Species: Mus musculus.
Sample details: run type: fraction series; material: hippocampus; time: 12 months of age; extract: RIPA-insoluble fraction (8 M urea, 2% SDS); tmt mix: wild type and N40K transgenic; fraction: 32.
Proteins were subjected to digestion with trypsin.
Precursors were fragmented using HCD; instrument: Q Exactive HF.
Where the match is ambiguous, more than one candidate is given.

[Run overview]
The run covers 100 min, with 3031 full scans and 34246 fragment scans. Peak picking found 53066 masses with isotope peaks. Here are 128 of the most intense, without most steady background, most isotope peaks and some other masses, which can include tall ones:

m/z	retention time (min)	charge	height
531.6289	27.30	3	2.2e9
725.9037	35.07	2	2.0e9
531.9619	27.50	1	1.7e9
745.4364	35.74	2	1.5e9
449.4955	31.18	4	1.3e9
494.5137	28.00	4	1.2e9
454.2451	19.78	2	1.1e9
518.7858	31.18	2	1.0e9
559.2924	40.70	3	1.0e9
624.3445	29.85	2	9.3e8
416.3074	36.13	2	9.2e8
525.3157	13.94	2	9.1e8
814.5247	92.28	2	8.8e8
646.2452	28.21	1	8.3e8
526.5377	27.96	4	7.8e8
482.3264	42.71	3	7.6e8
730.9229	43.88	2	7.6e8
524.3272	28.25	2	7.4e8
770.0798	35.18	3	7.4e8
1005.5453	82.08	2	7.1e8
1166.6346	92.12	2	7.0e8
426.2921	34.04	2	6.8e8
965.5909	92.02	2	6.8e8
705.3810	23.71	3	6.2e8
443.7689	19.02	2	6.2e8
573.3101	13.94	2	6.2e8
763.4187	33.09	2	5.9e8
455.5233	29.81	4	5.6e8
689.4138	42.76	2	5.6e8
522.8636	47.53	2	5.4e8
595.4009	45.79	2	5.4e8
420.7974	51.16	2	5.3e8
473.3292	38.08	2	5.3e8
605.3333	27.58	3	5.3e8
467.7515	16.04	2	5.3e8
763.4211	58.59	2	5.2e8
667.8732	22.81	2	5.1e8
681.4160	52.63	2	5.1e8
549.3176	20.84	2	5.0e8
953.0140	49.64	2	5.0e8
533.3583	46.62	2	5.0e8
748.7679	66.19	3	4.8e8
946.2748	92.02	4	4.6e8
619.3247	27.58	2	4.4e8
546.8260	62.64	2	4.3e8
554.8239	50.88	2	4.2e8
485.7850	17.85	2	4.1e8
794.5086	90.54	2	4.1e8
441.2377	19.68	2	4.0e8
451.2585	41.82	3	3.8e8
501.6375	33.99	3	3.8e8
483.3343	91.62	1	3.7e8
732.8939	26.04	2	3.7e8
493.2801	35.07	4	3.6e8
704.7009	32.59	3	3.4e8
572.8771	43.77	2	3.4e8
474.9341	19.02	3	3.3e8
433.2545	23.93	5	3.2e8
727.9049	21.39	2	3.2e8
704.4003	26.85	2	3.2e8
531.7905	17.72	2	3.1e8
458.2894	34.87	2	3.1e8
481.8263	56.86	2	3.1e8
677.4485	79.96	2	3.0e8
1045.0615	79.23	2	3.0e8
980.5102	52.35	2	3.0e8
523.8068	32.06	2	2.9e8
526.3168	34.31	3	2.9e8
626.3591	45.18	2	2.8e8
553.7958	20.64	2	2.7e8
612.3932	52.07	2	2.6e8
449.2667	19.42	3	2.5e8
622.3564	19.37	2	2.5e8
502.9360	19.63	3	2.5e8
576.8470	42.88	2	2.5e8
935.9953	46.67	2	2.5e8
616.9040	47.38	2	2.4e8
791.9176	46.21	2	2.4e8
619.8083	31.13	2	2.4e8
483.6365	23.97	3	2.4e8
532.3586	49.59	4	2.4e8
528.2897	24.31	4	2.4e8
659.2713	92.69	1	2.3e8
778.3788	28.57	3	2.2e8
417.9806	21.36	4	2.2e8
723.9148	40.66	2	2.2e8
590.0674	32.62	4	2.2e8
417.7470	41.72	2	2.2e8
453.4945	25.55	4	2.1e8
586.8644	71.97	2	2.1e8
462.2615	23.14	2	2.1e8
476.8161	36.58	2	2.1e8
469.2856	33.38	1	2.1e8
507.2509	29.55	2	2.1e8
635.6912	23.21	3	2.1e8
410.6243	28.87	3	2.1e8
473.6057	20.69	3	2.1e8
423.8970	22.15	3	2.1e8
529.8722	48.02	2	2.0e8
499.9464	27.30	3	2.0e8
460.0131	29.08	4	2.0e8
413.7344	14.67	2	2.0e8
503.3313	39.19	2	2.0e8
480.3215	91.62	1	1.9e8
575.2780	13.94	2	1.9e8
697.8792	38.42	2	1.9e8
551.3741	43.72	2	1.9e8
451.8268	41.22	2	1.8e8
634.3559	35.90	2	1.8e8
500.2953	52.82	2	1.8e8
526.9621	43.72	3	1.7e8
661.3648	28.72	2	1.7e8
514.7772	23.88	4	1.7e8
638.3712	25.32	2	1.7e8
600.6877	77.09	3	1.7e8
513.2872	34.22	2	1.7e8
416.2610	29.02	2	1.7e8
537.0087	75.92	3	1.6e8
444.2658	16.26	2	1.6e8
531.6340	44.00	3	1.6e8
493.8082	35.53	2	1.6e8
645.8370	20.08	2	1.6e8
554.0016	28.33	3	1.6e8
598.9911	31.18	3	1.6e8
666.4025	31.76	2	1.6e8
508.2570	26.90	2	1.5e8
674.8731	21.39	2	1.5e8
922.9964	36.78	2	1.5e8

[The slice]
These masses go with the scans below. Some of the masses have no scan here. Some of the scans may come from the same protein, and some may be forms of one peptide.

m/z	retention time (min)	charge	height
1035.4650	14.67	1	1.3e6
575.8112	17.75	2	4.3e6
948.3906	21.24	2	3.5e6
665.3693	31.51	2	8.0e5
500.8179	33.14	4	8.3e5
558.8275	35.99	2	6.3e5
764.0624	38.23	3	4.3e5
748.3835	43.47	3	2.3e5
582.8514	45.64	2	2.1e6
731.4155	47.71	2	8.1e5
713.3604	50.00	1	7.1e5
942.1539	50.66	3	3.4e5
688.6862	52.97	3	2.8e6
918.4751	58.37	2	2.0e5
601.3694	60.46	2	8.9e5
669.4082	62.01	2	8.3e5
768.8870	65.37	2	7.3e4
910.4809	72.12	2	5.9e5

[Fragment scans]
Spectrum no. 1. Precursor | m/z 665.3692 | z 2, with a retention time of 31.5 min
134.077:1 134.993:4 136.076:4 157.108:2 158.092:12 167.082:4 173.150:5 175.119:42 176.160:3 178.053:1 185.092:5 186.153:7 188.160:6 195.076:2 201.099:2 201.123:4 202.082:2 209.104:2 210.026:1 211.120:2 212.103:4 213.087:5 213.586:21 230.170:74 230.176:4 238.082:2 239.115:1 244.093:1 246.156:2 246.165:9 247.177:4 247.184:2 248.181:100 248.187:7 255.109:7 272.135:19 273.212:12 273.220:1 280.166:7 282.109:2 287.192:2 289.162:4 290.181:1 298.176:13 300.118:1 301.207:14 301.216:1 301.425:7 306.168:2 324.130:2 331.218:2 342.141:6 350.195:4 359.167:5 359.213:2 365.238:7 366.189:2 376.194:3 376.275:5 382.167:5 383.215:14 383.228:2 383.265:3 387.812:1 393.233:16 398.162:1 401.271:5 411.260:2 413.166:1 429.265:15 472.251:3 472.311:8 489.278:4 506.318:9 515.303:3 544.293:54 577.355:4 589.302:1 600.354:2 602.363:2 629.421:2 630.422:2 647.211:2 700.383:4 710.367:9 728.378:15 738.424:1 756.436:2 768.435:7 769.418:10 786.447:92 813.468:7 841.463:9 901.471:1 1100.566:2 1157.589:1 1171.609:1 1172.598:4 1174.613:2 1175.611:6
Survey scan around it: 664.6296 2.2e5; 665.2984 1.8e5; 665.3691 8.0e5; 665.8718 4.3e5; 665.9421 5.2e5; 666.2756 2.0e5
Annotated peaks:
| m/z | ion |
|---|---|
| 175.12 | y1+ +R |
| 289.16 | y2+ +N |
| 376.19 | y3+ +S |
| 489.28 | y4+ +L |
| 602.36 | y5+ +L |
| 786.45 | y7+ +PS |
| 901.47 | y8+ +D |
| 301.21 | b1+ +(+229.16)-A |
| 429.27 | b2+ +Q |
| 544.29 | b3+ +D |
| 728.38 | b5+ +PS |
| 841.46 | b6+ +L |
| 157.11 | y1-H2O+ |
| 158.09 | y1-NH3+ |
| 272.14 | y2-NH3+ |
| 359.17 | y3-NH3+ |
| 472.25 | y4-NH3+ |
| 768.44 | y7-H2O+ |
| 769.42 | y7-NH3+ |
| 411.26 | b2-H2O+ |
| 710.37 | b5-H2O+ |
| 273.21 | a1+ |
| 401.27 | a2+ |
| 700.38 | a5+ |
| 813.47 | a6+ |
| 167.08 | PS-H2O internal |
| 185.09 | PS internal |
| 201.12 | SL internal |
| 202.08 | SN internal |
| 213.09 | DP internal |
| 244.09 | QD internal |
| 280.17 | PSL-H2O internal |
| 282.11 | DPS-H2O internal |
| 298.18 | PSL internal |
| 300.12 | DPS internal |
| 230.17 | cleaved tag |
Shortlist: {"(+229.16)-AQDPSLLSNR": 0.99}

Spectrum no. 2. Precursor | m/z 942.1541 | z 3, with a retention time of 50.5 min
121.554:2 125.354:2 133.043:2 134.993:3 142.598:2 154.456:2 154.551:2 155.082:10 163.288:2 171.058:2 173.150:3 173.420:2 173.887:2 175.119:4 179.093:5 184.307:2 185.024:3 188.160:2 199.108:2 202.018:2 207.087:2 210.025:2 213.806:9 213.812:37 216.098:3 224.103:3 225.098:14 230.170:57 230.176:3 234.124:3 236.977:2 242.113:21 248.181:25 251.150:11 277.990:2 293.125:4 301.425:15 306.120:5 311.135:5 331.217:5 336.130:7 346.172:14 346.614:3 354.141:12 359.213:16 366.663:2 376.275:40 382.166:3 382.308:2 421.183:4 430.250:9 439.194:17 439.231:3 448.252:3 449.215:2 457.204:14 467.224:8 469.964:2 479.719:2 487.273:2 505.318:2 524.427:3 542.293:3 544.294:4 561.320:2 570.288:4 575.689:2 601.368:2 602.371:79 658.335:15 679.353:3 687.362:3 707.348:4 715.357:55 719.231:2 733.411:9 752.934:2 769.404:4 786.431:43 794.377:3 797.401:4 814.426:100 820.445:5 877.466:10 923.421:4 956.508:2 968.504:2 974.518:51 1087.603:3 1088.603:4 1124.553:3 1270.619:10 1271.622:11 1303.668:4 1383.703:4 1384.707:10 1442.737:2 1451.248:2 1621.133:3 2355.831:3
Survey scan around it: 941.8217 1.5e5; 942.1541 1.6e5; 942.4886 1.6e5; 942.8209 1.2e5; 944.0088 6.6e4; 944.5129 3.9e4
Annotated peaks:
| m/z | ion |
|---|---|
| 376.28 | y1+ +K(+229.16) |
| 505.32 | y2+ +E |
| 602.37 | y3+ +P |
| 733.41 | y4+ +M |
| 820.45 | y5+ +S |
| 877.47 | y6+ +G |
| 974.52 | y7+ +P |
| 1087.60 | y8+ +L |
| 1303.67 | y10+ +SE |
| 359.21 | b1+ +(+229.16)-E |
| 430.25 | b2+ +A |
| 487.27 | b3+ +G |
| 544.29 | b4+ +G |
| 658.34 | b5+ +N |
| 715.36 | b6+ +G |
| 814.43 | b7+ +V |
| 968.50 | b9+ +PG |
| 1270.62 | b12+ +SSQ |
| 1383.70 | b13+ +L |
| 956.51 | y7-H2O+ |
| 797.40 | b7-NH3+ |
| 1124.55 | b11-H2O+ |
| 331.22 | a1+ |
| 687.36 | a6+ |
| 786.43 | a7+ |
| 155.08 | PG internal |
| 207.09 | HS-H2O internal |
| 216.10 | SQ internal |
| 224.10 | PGS-H2O internal |
| 225.10 | HS internal |
| 242.11 | PGS internal |
| 251.15 | LH internal |
| 336.13 | HSE-H2O internal |
| 354.14 | HSE internal |
| 457.20 | PGSSQ internal |
| 467.22 | LHSE internal |
| 570.29 | PGSSQL internal |
| 230.17 | cleaved tag |
| 1088.60 | y8+ isotope |
| 1271.62 | b12+ isotope |
| 1384.71 | b13+ isotope |
Shortlist: {"(+229.16)-EAGGNGVPGSSQLHSELPGSMPEK(+229.16) picked at isotope +1": 0.99}

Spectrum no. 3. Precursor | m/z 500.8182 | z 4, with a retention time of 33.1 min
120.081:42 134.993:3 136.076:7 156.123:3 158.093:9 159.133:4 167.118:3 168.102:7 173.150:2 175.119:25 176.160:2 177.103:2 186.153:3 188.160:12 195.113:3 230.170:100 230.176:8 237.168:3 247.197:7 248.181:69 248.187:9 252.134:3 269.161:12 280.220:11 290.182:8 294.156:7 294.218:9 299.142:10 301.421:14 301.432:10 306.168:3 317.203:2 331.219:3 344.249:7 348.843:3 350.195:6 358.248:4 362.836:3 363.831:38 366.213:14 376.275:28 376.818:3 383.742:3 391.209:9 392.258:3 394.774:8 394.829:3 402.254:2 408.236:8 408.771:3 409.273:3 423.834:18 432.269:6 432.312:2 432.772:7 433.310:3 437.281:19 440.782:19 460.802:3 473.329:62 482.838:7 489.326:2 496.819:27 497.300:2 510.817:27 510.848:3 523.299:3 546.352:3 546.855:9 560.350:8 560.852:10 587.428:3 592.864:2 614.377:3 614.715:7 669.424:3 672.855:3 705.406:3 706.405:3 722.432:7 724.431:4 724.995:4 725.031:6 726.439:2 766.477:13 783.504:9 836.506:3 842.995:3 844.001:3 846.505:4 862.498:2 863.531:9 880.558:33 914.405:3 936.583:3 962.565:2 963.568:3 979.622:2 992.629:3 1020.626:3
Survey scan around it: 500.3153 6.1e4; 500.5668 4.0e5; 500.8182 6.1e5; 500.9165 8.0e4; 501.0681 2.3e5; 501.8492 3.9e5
Annotated peaks:
| m/z | ion |
|---|---|
| 376.28 | y1+ +K(+229.16) |
| 473.33 | y2+ +P |
| 237.17 | y2++ |
| 783.50 | y5+ +PGR |
| 392.26 | y5++ |
| 880.56 | y6+ +P |
| 440.78 | y6++ |
| 979.62 | y7+ +V |
| 587.43 | b1+ +(+229.16)-K(+229.16) |
| 294.22 | b1++ |
| 358.25 | b2++ +Q |
| 408.77 | b3++ +T |
| 437.28 | b4++ +G |
| 1020.63 | b5+ +F |
| 510.82 | b5++ |
| 560.35 | b6++ +V |
| 669.42 | y4-NH3+ |
| 766.48 | y5-NH3+ |
| 383.74 | y5-NH3++ |
| 863.53 | y6-NH3+ |
| 432.27 | y6-NH3++ |
| 992.63 | a5+ |
| 252.13 | PPG internal |
| 408.24 | PPGR internal |
| 120.08 | imm. F |
| 230.17 | cleaved tag |
| 409.27 | b3++ isotope |
| 432.77 | y6-NH3++ isotope |
| 560.85 | b6++ isotope |
Shortlist: {"(+229.16)-K(+229.16)QTGFVPPGRPK(+229.16) picked at isotope +1": 0.99}

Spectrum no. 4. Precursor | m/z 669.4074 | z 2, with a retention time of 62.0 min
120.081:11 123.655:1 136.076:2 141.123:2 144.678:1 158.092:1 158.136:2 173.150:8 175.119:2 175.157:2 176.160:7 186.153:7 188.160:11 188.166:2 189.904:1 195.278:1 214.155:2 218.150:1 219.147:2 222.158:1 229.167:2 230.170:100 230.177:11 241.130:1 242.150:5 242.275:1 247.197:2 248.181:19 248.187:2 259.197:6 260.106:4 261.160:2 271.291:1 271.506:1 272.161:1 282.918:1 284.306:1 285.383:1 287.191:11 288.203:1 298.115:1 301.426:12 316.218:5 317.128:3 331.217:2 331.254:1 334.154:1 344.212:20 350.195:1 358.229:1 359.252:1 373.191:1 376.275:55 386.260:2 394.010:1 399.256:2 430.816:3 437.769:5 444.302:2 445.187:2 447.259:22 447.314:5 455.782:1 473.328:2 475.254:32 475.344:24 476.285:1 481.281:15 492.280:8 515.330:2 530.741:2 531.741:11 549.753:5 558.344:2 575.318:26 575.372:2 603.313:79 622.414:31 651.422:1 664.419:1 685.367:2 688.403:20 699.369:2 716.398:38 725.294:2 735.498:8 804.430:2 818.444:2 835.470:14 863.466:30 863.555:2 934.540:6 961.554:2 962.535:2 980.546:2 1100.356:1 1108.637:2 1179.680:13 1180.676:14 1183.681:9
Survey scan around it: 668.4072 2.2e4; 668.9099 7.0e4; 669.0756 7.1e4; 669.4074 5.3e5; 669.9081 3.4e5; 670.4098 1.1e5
Annotated peaks:
| m/z | ion |
|---|---|
| 376.28 | y1+ +K(+229.16) |
| 475.34 | y2+ +V |
| 622.41 | y3+ +F |
| 735.50 | y4+ +I |
| 863.56 | y5+ +Q |
| 287.19 | b1+ +(+229.16)-G |
| 344.21 | b2+ +G |
| 475.25 | b3+ +M |
| 603.31 | b4+ +Q |
| 716.40 | b5+ +I |
| 863.47 | b6+ +F |
| 962.54 | b7+ +V |
| 359.25 | y1-NH3+ |
| 699.37 | b5-NH3+ |
| 259.20 | a1+ |
| 316.22 | a2+ |
| 447.26 | a3+ |
| 575.32 | a4+ |
| 688.40 | a5+ |
| 835.47 | a6+ |
| 934.54 | a7+ |
| 214.16 | QI-CO internal |
| 242.15 | QI internal |
| 260.11 | MQ internal |
| 261.16 | IF internal |
| 317.13 | GMQ internal |
| 373.19 | MQI internal |
| 120.08 | imm. F |
| 230.17 | cleaved tag |
Shortlist: {"(+229.16)-GGMQIFVK(+229.16)": 0.99}

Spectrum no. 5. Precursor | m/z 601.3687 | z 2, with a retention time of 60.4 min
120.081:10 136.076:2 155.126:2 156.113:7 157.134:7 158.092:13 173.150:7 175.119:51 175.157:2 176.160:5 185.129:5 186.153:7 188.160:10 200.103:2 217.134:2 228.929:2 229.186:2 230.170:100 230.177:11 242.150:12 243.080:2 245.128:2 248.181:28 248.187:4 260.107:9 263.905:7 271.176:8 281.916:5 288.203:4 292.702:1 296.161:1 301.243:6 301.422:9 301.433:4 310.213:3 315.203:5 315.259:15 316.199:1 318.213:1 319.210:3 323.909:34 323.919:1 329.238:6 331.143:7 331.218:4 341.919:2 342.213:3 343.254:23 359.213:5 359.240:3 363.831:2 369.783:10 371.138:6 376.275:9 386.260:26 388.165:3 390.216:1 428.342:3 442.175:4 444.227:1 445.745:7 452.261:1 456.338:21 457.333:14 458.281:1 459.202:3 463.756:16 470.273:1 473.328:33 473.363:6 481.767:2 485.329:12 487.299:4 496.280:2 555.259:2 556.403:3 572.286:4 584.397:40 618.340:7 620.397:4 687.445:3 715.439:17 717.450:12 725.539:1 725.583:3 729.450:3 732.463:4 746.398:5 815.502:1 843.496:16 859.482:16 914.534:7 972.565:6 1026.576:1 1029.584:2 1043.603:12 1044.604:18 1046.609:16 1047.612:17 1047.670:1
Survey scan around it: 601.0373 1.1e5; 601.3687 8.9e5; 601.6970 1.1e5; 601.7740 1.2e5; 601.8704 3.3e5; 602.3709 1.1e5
Annotated peaks:
| m/z | ion |
|---|---|
| 175.12 | y1+ +R |
| 288.20 | y2+ +L |
| 359.24 | y3+ +A |
| 487.30 | y4+ +Q |
| 618.34 | y5+ +M |
| 746.40 | y6+ +Q |
| 859.48 | y7+ +L |
| 343.25 | b1+ +(+229.16)-L |
| 456.34 | b2+ +L |
| 584.40 | b3+ +Q |
| 715.44 | b4+ +M |
| 843.50 | b5+ +Q |
| 914.53 | b6+ +A |
| 158.09 | y1-NH3+ |
| 271.18 | y2-NH3+ |
| 342.21 | y3-NH3+ |
| 470.27 | y4-NH3+ |
| 315.26 | a1+ |
| 428.34 | a2+ |
| 556.40 | a3+ |
| 687.45 | a4+ |
| 815.50 | a5+ |
| 331.14 | MQA internal |
| 388.17 | QMQ internal |
| 444.23 | MQAL internal |
| 459.20 | QMQA internal |
| 230.17 | cleaved tag |
Shortlist: {"(+229.16)-LLQMQALR": 0.99}

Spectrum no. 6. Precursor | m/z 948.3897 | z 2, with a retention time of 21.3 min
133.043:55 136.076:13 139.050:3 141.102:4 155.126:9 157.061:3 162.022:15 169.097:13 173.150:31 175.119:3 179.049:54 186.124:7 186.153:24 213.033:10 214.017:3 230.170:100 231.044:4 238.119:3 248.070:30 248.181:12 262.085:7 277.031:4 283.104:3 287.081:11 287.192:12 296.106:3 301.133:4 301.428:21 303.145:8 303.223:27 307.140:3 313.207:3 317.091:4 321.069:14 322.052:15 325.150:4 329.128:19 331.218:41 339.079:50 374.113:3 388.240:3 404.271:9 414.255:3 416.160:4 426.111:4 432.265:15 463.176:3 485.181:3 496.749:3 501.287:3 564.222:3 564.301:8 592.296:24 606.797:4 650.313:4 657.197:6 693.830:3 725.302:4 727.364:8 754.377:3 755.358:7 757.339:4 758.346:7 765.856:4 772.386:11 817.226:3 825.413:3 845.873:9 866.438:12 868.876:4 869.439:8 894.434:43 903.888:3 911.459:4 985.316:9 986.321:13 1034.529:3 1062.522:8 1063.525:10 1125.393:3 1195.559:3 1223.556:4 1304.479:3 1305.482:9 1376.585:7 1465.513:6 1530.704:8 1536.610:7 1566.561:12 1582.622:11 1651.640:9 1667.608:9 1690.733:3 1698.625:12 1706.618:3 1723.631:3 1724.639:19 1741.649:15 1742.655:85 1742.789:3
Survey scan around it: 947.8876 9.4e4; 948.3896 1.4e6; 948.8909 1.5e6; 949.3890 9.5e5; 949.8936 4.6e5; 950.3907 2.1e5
Annotated peaks:
| m/z | ion |
|---|---|
| 179.05 | y1+ +C(+57.02) |
| 339.08 | y2+ +C(+57.02) |
| 426.11 | y3+ +S |
| 657.20 | y6+ +SSG |
| 817.23 | y7+ +C(+57.02) |
| 985.32 | y9+ +PA |
| 1304.48 | y11+ +YR |
| 331.22 | b1+ +(+229.16)-T |
| 432.27 | b2+ +T |
| 592.30 | b3+ +C(+57.02) |
| 755.36 | b4+ +Y |
| 911.46 | b5+ +R |
| 321.07 | y2-H2O+ |
| 414.26 | b2-H2O+ |
| 894.43 | b5-NH3+ |
| 1062.52 | b7-NH3+ |
| 303.22 | a1+ |
| 404.27 | a2+ |
| 564.30 | a3+ |
| 727.36 | a4+ |
| 329.13 | PAC(+57.02) internal |
| 416.16 | PAC(+57.02)S internal |
| 133.04 | imm. C(cam) |
| 136.08 | imm. Y |
| 230.17 | cleaved tag |
| 1063.53 | b7-NH3+ isotope |
Shortlist: {"(+229.16)-TTC(+57.02)YRPAC(+57.02)SSGSC(+57.02)C(+57.02)": 0.99}

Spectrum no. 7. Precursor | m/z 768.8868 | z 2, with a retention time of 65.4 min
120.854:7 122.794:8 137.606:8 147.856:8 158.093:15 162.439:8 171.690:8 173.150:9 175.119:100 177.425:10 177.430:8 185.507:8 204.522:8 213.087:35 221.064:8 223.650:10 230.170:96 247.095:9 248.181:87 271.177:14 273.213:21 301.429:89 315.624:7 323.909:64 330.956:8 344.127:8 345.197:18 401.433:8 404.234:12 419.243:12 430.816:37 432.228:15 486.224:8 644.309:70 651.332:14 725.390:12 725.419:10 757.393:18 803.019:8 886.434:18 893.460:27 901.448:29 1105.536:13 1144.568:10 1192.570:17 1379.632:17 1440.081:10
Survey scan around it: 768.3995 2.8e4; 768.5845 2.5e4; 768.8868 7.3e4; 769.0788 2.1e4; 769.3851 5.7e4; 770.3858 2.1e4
Annotated peaks:
| m/z | ion |
|---|---|
| 175.12 | y1+ +R |
| 419.24 | y3+ +ML |
| 651.33 | y5+ +TM |
| 893.46 | y7+ +LE |
| 1105.54 | y9+ +PD |
| 1192.57 | y10+ +S |
| 345.20 | b1+ +(+229.16)-D |
| 432.23 | b2+ +S |
| 644.31 | b4+ +PD |
| 757.39 | b5+ +L |
| 886.43 | b6+ +E |
| 158.09 | y1-NH3+ |
| 271.18 | y2-NH3+ |
| 404.23 | a2+ |
| 230.17 | cleaved tag |
Shortlist: {"(+229.16)-DSPDLETMMLR": 0.99}

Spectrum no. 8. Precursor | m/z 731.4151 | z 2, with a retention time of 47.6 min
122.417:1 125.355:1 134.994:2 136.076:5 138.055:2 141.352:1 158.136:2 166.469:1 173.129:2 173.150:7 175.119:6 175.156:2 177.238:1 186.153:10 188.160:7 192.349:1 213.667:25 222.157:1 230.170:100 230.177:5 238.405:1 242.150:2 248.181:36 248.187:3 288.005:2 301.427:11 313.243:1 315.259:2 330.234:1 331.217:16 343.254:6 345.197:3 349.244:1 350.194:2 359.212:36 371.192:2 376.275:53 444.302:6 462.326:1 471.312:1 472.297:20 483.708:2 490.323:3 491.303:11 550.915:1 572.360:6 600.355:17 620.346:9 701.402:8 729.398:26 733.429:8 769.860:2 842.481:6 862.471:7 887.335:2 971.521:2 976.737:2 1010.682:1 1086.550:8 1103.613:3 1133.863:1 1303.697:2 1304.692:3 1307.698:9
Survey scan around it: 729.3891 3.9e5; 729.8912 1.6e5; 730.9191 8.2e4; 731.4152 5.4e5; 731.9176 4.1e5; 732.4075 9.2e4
Annotated peaks:
| m/z | ion |
|---|---|
| 376.28 | y1+ +K(+229.16) |
| 491.30 | y2+ +D |
| 620.35 | y3+ +E |
| 733.43 | y4+ +L |
| 862.47 | y5+ +E |
| 1103.61 | y7+ +IQ |
| 359.21 | b1+ +(+229.16)-E |
| 472.30 | b2+ +I |
| 600.36 | b3+ +Q |
| 729.40 | b4+ +E |
| 842.48 | b5+ +L |
| 971.52 | b6+ +E |
| 1086.55 | b7+ +D |
| 331.22 | a1+ |
| 444.30 | a2+ |
| 572.36 | a3+ |
| 701.40 | a4+ |
| 242.15 | IQ internal |
| 371.19 | IQE internal |
| 230.17 | cleaved tag |
Shortlist: {"(+229.16)-EIQELEDK(+229.16)": 0.40, "(+229.16)-EIQEELDK(+229.16)": 0.35}

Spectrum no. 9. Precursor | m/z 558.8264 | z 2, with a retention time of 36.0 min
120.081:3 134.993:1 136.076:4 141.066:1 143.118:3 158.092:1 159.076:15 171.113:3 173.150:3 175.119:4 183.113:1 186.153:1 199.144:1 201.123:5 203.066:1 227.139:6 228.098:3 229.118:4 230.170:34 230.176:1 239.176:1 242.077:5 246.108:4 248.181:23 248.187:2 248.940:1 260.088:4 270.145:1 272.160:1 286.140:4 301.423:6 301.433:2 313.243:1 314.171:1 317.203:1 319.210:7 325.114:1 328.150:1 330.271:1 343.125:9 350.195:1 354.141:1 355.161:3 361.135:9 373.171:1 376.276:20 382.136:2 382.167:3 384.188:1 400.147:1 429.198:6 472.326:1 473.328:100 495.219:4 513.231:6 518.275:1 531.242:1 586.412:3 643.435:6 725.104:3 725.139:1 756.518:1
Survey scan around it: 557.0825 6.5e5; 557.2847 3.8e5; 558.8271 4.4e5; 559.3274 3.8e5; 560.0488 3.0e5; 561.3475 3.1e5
Annotated peaks:
| m/z | ion |
|---|---|
| 376.28 | y1+ +K(+229.16) |
| 473.33 | y2+ +P |
| 586.41 | y3+ +I |
| 643.44 | y4+ +G |
| 756.52 | y5+ +L |
| 159.08 | b2+ +TG |
| 246.11 | b3+ +S |
| 361.14 | b4+ +D |
| 531.24 | b6+ +LG |
| 141.07 | b2-H2O+ |
| 228.10 | b3-H2O+ |
| 343.13 | b4-H2O+ |
| 513.23 | b6-H2O+ |
| 143.12 | LG-CO internal |
| 171.11 | LG internal |
| 201.12 | DL-CO internal |
| 203.07 | SD internal |
| 229.12 | DL internal |
| 242.08 | GSD-H2O internal |
| 260.09 | GSD internal |
| 286.14 | DLG internal |
| 373.17 | GSDL internal |
| 230.17 | cleaved tag |
Shortlist: {"TGSDLGIPK(+229.16)": 0.99}

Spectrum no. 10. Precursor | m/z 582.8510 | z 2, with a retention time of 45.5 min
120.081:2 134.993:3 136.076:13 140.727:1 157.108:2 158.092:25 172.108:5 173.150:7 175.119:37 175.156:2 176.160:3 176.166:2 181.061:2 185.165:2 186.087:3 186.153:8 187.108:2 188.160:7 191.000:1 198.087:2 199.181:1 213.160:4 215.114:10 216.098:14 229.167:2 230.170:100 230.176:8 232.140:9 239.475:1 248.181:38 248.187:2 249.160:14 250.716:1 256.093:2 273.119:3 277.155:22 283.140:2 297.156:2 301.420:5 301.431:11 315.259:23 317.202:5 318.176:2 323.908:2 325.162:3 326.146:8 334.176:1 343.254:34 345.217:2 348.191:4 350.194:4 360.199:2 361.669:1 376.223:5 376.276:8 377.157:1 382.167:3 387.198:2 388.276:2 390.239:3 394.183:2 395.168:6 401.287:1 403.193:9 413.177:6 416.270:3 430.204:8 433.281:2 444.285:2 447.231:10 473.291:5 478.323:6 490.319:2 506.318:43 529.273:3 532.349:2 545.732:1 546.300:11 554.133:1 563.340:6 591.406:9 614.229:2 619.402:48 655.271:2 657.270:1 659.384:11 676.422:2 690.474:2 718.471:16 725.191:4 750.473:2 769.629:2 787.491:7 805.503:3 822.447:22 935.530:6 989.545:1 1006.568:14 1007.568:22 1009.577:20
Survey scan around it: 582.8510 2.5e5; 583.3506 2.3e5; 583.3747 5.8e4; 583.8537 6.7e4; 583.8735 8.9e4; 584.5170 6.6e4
Annotated peaks:
| m/z | ion |
|---|---|
| 175.12 | y1+ +R |
| 232.14 | y2+ +G |
| 360.20 | y3+ +Q |
| 447.23 | y4+ +S |
| 546.30 | y5+ +V |
| 659.38 | y6+ +L |
| 822.45 | y7+ +Y |
| 343.25 | b1+ +(+229.16)-L |
| 506.32 | b2+ +Y |
| 619.40 | b3+ +L |
| 718.47 | b4+ +V |
| 805.50 | b5+ +S |
| 157.11 | y1-H2O+ |
| 158.09 | y1-NH3+ |
| 215.11 | y2-NH3+ |
| 430.20 | y4-NH3+ |
| 529.27 | y5-NH3+ |
| 787.49 | b5-H2O+ |
| 315.26 | a1+ |
| 478.32 | a2+ |
| 591.41 | a3+ |
| 690.47 | a4+ |
| 185.17 | LV-CO internal |
| 186.09 | QG internal |
| 187.11 | VS internal |
| 198.09 | SQ-H2O internal |
| 213.16 | LV internal |
| 216.10 | SQ internal |
| 249.16 | YL-CO internal |
| 273.12 | SQG internal |
| 277.16 | YL internal |
| 376.22 | YLV internal |
| 136.08 | imm. Y |
| 230.17 | cleaved tag |
Shortlist: {"(+229.16)-LYLVSQGR": 0.99}

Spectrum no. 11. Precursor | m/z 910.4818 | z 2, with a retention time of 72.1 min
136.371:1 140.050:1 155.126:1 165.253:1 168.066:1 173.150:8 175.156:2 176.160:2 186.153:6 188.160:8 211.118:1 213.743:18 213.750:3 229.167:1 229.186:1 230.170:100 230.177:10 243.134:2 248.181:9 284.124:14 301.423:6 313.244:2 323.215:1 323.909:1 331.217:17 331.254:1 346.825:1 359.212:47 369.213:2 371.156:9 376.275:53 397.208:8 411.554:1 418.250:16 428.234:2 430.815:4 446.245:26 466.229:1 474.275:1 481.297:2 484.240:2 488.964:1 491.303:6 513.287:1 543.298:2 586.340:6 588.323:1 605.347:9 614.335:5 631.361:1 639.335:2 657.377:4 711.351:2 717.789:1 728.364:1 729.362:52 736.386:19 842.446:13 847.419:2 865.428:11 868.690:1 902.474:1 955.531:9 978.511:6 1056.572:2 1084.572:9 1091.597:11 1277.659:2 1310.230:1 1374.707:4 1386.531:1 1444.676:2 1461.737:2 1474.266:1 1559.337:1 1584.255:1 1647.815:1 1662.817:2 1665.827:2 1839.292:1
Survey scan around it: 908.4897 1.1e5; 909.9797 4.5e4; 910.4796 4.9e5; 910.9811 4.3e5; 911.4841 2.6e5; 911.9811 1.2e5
Annotated peaks:
| m/z | ion |
|---|---|
| 376.28 | y1+ +K(+229.16) |
| 491.30 | y2+ +D |
| 605.35 | y3+ +N |
| 736.39 | y4+ +M |
| 865.43 | y5+ +E |
| 978.51 | y6+ +L |
| 1091.60 | y7+ +L |
| 1277.66 | y9+ +AD |
| 639.34 | y9++ |
| 1374.71 | y10+ +P |
| 1461.74 | y11+ +S |
| 359.21 | b1+ +(+229.16)-E |
| 446.25 | b2+ +S |
| 543.30 | b3+ +P |
| 614.34 | b4+ +A |
| 729.36 | b5+ +D |
| 842.45 | b6+ +L |
| 955.53 | b7+ +L |
| 1084.57 | b8+ +E |
| 1444.68 | b11+ +MND |
| 474.28 | y2-NH3+ |
| 588.32 | y3-NH3+ |
| 847.42 | y5-H2O+ |
| 428.23 | b2-H2O+ |
| 711.35 | b5-H2O+ |
| 331.22 | a1+ |
| 418.25 | a2+ |
| 586.34 | a4+ |
| 1056.57 | a8+ |
| 243.13 | LE internal |
| 284.12 | PAD internal |
| 371.16 | SPAD internal |
| 397.21 | PADL internal |
| 230.17 | cleaved tag |
Shortlist: {"(+229.16)-ESPADLLEMNDK(+229.16)": 0.99}

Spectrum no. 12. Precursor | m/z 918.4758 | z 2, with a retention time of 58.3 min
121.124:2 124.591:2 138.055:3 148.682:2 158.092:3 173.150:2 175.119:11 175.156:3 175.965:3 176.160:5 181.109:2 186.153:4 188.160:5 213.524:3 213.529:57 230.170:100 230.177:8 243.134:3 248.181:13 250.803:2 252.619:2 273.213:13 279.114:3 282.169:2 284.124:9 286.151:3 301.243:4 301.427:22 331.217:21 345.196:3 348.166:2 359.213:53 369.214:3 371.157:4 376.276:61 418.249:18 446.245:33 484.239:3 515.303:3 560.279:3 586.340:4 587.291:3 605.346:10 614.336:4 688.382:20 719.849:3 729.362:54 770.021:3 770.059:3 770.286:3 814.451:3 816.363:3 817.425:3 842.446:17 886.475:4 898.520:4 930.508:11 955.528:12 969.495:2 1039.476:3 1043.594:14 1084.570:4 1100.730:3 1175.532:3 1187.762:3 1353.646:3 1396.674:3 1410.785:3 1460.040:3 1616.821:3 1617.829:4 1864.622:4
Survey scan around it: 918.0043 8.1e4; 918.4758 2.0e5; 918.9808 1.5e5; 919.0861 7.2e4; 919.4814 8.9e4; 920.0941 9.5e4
Against scan 11, this peptide measures about 15.99 Da heavier. Shared peaks include scan 11's b2+, b4+, b5+, b6+, b7+, b8+, y1+ and y3+.
Annotated peaks:
| m/z | ion |
|---|---|
| 376.28 | y1+ +K(+229.16) |
| 605.35 | y3+ +ND |
| 359.21 | b1+ +(+229.16)-E |
| 446.25 | b2+ +S |
| 614.34 | b4+ +PA |
| 729.36 | b5+ +D |
| 842.45 | b6+ +L |
| 955.53 | b7+ +L |
| 1084.57 | b8+ +E |
| 688.38 | y4-CH4SO+ |
| 817.43 | y5-CH4SO+ |
| 930.51 | y6-CH4SO+ |
| 1043.59 | y7-CH4SO+ |
| 1396.67 | b11-CH4SO+ |
| 331.22 | a1+ |
| 418.25 | a2+ |
| 515.30 | a3+ |
| 586.34 | a4+ |
| 814.45 | a6+ |
| 886.48 | p-CH4SO++ |
| 243.13 | LE internal |
| 284.12 | PAD internal |
| 371.16 | SPAD internal |
| 230.17 | cleaved tag |
Shortlist: {"(+229.16)-ESPADLLEM(+15.99)NDK(+229.16)": 0.99}

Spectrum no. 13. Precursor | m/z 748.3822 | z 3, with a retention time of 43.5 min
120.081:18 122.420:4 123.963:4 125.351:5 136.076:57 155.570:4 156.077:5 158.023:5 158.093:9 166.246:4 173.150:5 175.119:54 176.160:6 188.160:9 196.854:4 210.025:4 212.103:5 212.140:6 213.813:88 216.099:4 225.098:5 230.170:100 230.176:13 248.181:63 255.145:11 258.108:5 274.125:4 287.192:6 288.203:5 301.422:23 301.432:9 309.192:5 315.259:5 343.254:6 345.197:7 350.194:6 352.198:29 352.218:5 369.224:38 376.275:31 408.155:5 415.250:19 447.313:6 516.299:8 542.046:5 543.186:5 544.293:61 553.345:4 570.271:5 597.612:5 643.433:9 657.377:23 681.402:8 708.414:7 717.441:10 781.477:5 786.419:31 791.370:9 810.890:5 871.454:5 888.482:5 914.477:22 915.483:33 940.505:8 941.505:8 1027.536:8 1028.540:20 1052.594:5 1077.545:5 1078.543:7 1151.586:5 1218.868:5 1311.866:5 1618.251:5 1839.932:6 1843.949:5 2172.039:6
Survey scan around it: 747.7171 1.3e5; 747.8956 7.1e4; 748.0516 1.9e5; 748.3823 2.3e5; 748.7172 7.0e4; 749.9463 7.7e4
Annotated peaks:
| m/z | ion |
|---|---|
| 175.12 | y1+ +R |
| 369.22 | y3+ +PP |
| 553.35 | y5+ +LA |
| 681.40 | y6+ +Q |
| 940.51 | y8+ +C(+57.02)V |
| 1027.54 | y9+ +S |
| 287.19 | b1+ +(+229.16)-G |
| 415.25 | b2+ +Q |
| 544.29 | b3+ +E |
| 657.38 | b4+ +I |
| 786.42 | b5+ +E |
| 914.48 | b6+ +Q |
| 1077.55 | b7+ +Y |
| 158.09 | y1-NH3+ |
| 255.15 | y2-NH3+ |
| 352.20 | y3-NH3+ |
| 516.30 | a3+ |
| 136.08 | imm. Y |
| 230.17 | cleaved tag |
| 915.48 | b6+ isotope |
| 941.51 | y8+ isotope |
| 1028.54 | y9+ isotope |
| 1078.54 | b7+ isotope |
Shortlist: {"(+229.16)-GQEIEQYHSC(+57.02)VQLAPPR picked at isotope +2": 0.99}

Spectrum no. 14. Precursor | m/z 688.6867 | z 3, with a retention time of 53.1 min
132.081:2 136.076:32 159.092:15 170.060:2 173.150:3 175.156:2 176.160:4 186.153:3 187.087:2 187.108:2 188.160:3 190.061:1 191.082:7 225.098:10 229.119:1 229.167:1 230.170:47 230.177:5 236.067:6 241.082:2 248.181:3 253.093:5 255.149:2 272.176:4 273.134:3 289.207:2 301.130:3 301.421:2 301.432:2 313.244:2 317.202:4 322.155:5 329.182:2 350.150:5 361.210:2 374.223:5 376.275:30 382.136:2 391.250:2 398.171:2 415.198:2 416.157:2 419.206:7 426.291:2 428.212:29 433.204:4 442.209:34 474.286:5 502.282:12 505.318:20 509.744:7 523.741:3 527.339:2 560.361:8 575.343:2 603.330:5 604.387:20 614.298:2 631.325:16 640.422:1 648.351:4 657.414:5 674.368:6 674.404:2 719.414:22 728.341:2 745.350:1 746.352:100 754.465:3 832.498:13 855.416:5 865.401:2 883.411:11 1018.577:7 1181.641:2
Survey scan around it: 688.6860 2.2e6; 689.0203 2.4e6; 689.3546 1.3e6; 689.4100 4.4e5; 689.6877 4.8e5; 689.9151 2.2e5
Annotated peaks:
| m/z | ion |
|---|---|
| 376.28 | y1+ +K(+229.16) |
| 505.32 | y2+ +E |
| 604.39 | y3+ +V |
| 719.41 | y4+ +D |
| 832.50 | y5+ +L |
| 1018.58 | y6+ +W |
| 1181.64 | y7+ +Y |
| 317.20 | b1+ +(+229.16)-S |
| 374.22 | b2+ +G |
| 502.28 | b3+ +Q |
| 631.33 | b4+ +E |
| 746.35 | b5+ +D |
| 883.41 | b6+ +H |
| 442.21 | b6++ |
| 523.74 | b7++ +Y |
| 614.30 | b4-NH3+ |
| 728.34 | b5-H2O+ |
| 865.40 | b6-H2O+ |
| 433.20 | b6-H2O++ |
| 289.21 | a1+ |
| 474.29 | a3+ |
| 603.33 | a4+ |
| 855.42 | a6+ |
| 225.10 | DH-CO internal |
| 229.12 | LD internal |
| 253.09 | DH internal |
| 273.13 | HY-CO internal |
| 301.13 | HY internal |
| 322.16 | YW-CO internal |
| 350.15 | YW internal |
| 382.14 | EDH internal |
| 415.20 | WLD internal |
| 416.16 | DHY internal |
| 136.08 | imm. Y |
| 159.09 | imm. W |
| 230.17 | cleaved tag |
Shortlist: {"(+229.16)-SGQEDHYWLDVEK(+229.16)": 0.99}

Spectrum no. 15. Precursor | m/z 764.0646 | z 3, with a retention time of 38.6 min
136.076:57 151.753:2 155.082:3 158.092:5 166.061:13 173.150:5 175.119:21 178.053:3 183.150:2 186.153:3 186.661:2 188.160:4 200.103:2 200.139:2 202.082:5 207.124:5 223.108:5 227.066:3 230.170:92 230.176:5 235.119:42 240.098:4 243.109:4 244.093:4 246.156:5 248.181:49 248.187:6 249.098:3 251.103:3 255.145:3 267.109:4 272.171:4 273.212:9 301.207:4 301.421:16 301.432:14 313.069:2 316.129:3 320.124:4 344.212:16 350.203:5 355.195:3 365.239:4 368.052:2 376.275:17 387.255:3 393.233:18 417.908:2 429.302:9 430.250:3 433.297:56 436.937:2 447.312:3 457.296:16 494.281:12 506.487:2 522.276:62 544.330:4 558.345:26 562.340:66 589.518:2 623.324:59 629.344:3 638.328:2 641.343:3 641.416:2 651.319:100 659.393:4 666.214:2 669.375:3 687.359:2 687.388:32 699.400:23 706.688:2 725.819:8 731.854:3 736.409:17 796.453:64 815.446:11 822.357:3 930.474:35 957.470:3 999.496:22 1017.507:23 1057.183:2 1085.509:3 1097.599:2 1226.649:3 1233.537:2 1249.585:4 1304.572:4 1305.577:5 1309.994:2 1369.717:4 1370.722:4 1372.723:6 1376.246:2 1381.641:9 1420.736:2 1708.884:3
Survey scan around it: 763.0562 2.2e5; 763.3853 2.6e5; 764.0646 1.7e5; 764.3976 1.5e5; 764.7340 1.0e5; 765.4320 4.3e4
Annotated peaks:
| m/z | ion |
|---|---|
| 376.28 | y1+ +K(+229.16) |
| 433.30 | y2+ +G |
| 562.34 | y3+ +E |
| 699.40 | y4+ +H |
| 350.20 | y4++ |
| 796.45 | y5+ +P |
| 344.21 | b1+ +(+229.16)-N |
| 457.30 | b2+ +L |
| 558.35 | b3+ +T |
| 687.39 | b4+ +E |
| 815.45 | b5+ +Q |
| 930.47 | b6+ +N(+0.98) |
| 1017.51 | b7+ +S |
| 1381.64 | b10+ +YSN |
| 544.33 | y3-H2O+ |
| 669.38 | b4-H2O+ |
| 999.50 | b7-H2O+ |
| 1249.59 | b9-H2O+ |
| 429.30 | a2+ |
| 659.39 | a4+ |
| 202.08 | SN internal |
| 207.12 | PH-CO internal |
| 223.11 | SY-CO internal |
| 235.12 | PH internal |
| 244.09 | QN(+0.98) internal |
| 249.10 | HE-H2O internal |
| 251.10 | SY internal |
| 267.11 | HE internal |
| 136.08 | imm. Y |
| 230.17 | cleaved tag |
Shortlist: {"(+229.16)-NLTEQN(+0.98)SYSNIPHEGK(+229.16)": 0.98}

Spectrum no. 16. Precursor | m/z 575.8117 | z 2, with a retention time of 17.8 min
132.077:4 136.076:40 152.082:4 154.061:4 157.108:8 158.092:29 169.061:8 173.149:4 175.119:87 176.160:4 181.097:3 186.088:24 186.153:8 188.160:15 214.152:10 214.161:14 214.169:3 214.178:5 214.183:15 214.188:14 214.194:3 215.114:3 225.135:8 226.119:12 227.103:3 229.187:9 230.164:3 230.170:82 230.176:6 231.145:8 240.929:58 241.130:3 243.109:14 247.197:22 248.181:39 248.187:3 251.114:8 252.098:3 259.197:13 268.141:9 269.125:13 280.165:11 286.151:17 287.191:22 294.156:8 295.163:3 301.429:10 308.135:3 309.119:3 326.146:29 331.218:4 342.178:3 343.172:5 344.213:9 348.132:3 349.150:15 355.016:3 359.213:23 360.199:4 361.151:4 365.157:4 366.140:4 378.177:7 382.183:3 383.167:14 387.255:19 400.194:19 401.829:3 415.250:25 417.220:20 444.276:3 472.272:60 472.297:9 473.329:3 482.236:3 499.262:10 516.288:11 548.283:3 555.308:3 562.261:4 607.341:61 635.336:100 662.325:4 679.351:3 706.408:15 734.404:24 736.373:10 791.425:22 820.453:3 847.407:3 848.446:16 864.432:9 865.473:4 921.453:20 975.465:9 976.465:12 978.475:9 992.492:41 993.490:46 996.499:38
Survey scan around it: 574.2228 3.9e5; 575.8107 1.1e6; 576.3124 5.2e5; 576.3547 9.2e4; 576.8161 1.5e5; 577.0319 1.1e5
Annotated peaks:
| m/z | ion |
|---|---|
| 175.12 | y1+ +R |
| 360.20 | y3+ +GQ |
| 417.22 | y4+ +G |
| 516.29 | y5+ +V |
| 679.35 | y6+ +Y |
| 736.37 | y7+ +G |
| 864.43 | y8+ +Q |
| 287.19 | b1+ +(+229.16)-G |
| 415.25 | b2+ +Q |
| 472.27 | b3+ +G |
| 635.34 | b4+ +Y |
| 734.40 | b5+ +V |
| 791.43 | b6+ +G |
| 848.45 | b7+ +G |
| 157.11 | y1-H2O+ |
| 158.09 | y1-NH3+ |
| 286.15 | y2-NH3+ |
| 343.17 | y3-NH3+ |
| 400.19 | y4-NH3+ |
| 499.26 | y5-NH3+ |
| 662.33 | y6-NH3+ |
| 847.41 | y8-NH3+ |
| 259.20 | a1+ |
| 387.26 | a2+ |
| 444.28 | a3+ |
| 607.34 | a4+ |
| 706.41 | a5+ |
| 820.45 | a7+ |
| 243.11 | GGQ internal |
| 342.18 | VGGQ internal |
| 349.15 | QGY internal |
| 136.08 | imm. Y |
| 230.17 | cleaved tag |
Shortlist: {"(+229.16)-GQGYVGGQR": 0.99}

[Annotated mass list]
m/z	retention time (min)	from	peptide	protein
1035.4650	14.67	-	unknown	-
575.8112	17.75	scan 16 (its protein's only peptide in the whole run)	(+229.16)-GQGYVGGQR	Hnrnpul2 (rests on one peptide)
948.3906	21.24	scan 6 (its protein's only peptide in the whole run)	(+229.16)-TTC(+57.02)YRPAC(+57.02)SSGSC(+57.02)C(+57.02)	Krtap4-6 (or a close relative), a contaminant (rests on one peptide)
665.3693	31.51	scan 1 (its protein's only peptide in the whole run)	(+229.16)-AQDPSLLSNR	Cep70 (rests on one peptide)
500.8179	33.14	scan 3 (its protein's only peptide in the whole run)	(+229.16)-K(+229.16)QTGFVPPGRPK(+229.16) picked at isotope +1	Exoc3 (rests on one peptide)
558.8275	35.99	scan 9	TGSDLGIPK(+229.16)	Rtn3
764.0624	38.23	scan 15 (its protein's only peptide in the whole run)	(+229.16)-NLTEQN(+0.98)SYSNIPHEGK(+229.16)	FAM120A (rests on one peptide)
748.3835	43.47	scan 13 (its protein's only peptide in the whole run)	(+229.16)-GQEIEQYHSC(+57.02)VQLAPPR picked at isotope +2	Pdzd4 (rests on one peptide)
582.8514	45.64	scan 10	(+229.16)-LYLVSQGR	Focad
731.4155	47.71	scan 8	(+229.16)-EIQELEDK(+229.16) (only a guess)	-
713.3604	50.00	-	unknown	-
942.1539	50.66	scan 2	(+229.16)-EAGGNGVPGSSQLHSELPGSMPEK(+229.16) picked at isotope +1	Rtn3
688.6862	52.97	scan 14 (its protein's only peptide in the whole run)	(+229.16)-SGQEDHYWLDVEK(+229.16)	Anpep (rests on one peptide)
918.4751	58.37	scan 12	(+229.16)-ESPADLLEM(+15.99)NDK(+229.16)	Rtn3
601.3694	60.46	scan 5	(+229.16)-LLQMQALR	Focad
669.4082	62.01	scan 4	(+229.16)-GGMQIFVK(+229.16)	Ubc (or a close relative)
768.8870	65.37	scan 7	(+229.16)-DSPDLETMMLR	Kiaa0753
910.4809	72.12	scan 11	(+229.16)-ESPADLLEMNDK(+229.16)	Rtn3

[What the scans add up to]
- Scans 2, 9, 11 and 12: 3 peptides of Reticulon-3 (Rtn3, Q9ES97). These scans cover residues 269-280, 410-433 and 732-740 of its 964 residues.
- Scans 5 and 10: 2 peptides of Focadhesin (Focad, A2AKG8). These scans cover residues 108-115 and 1584-1591 of its 1798 residues.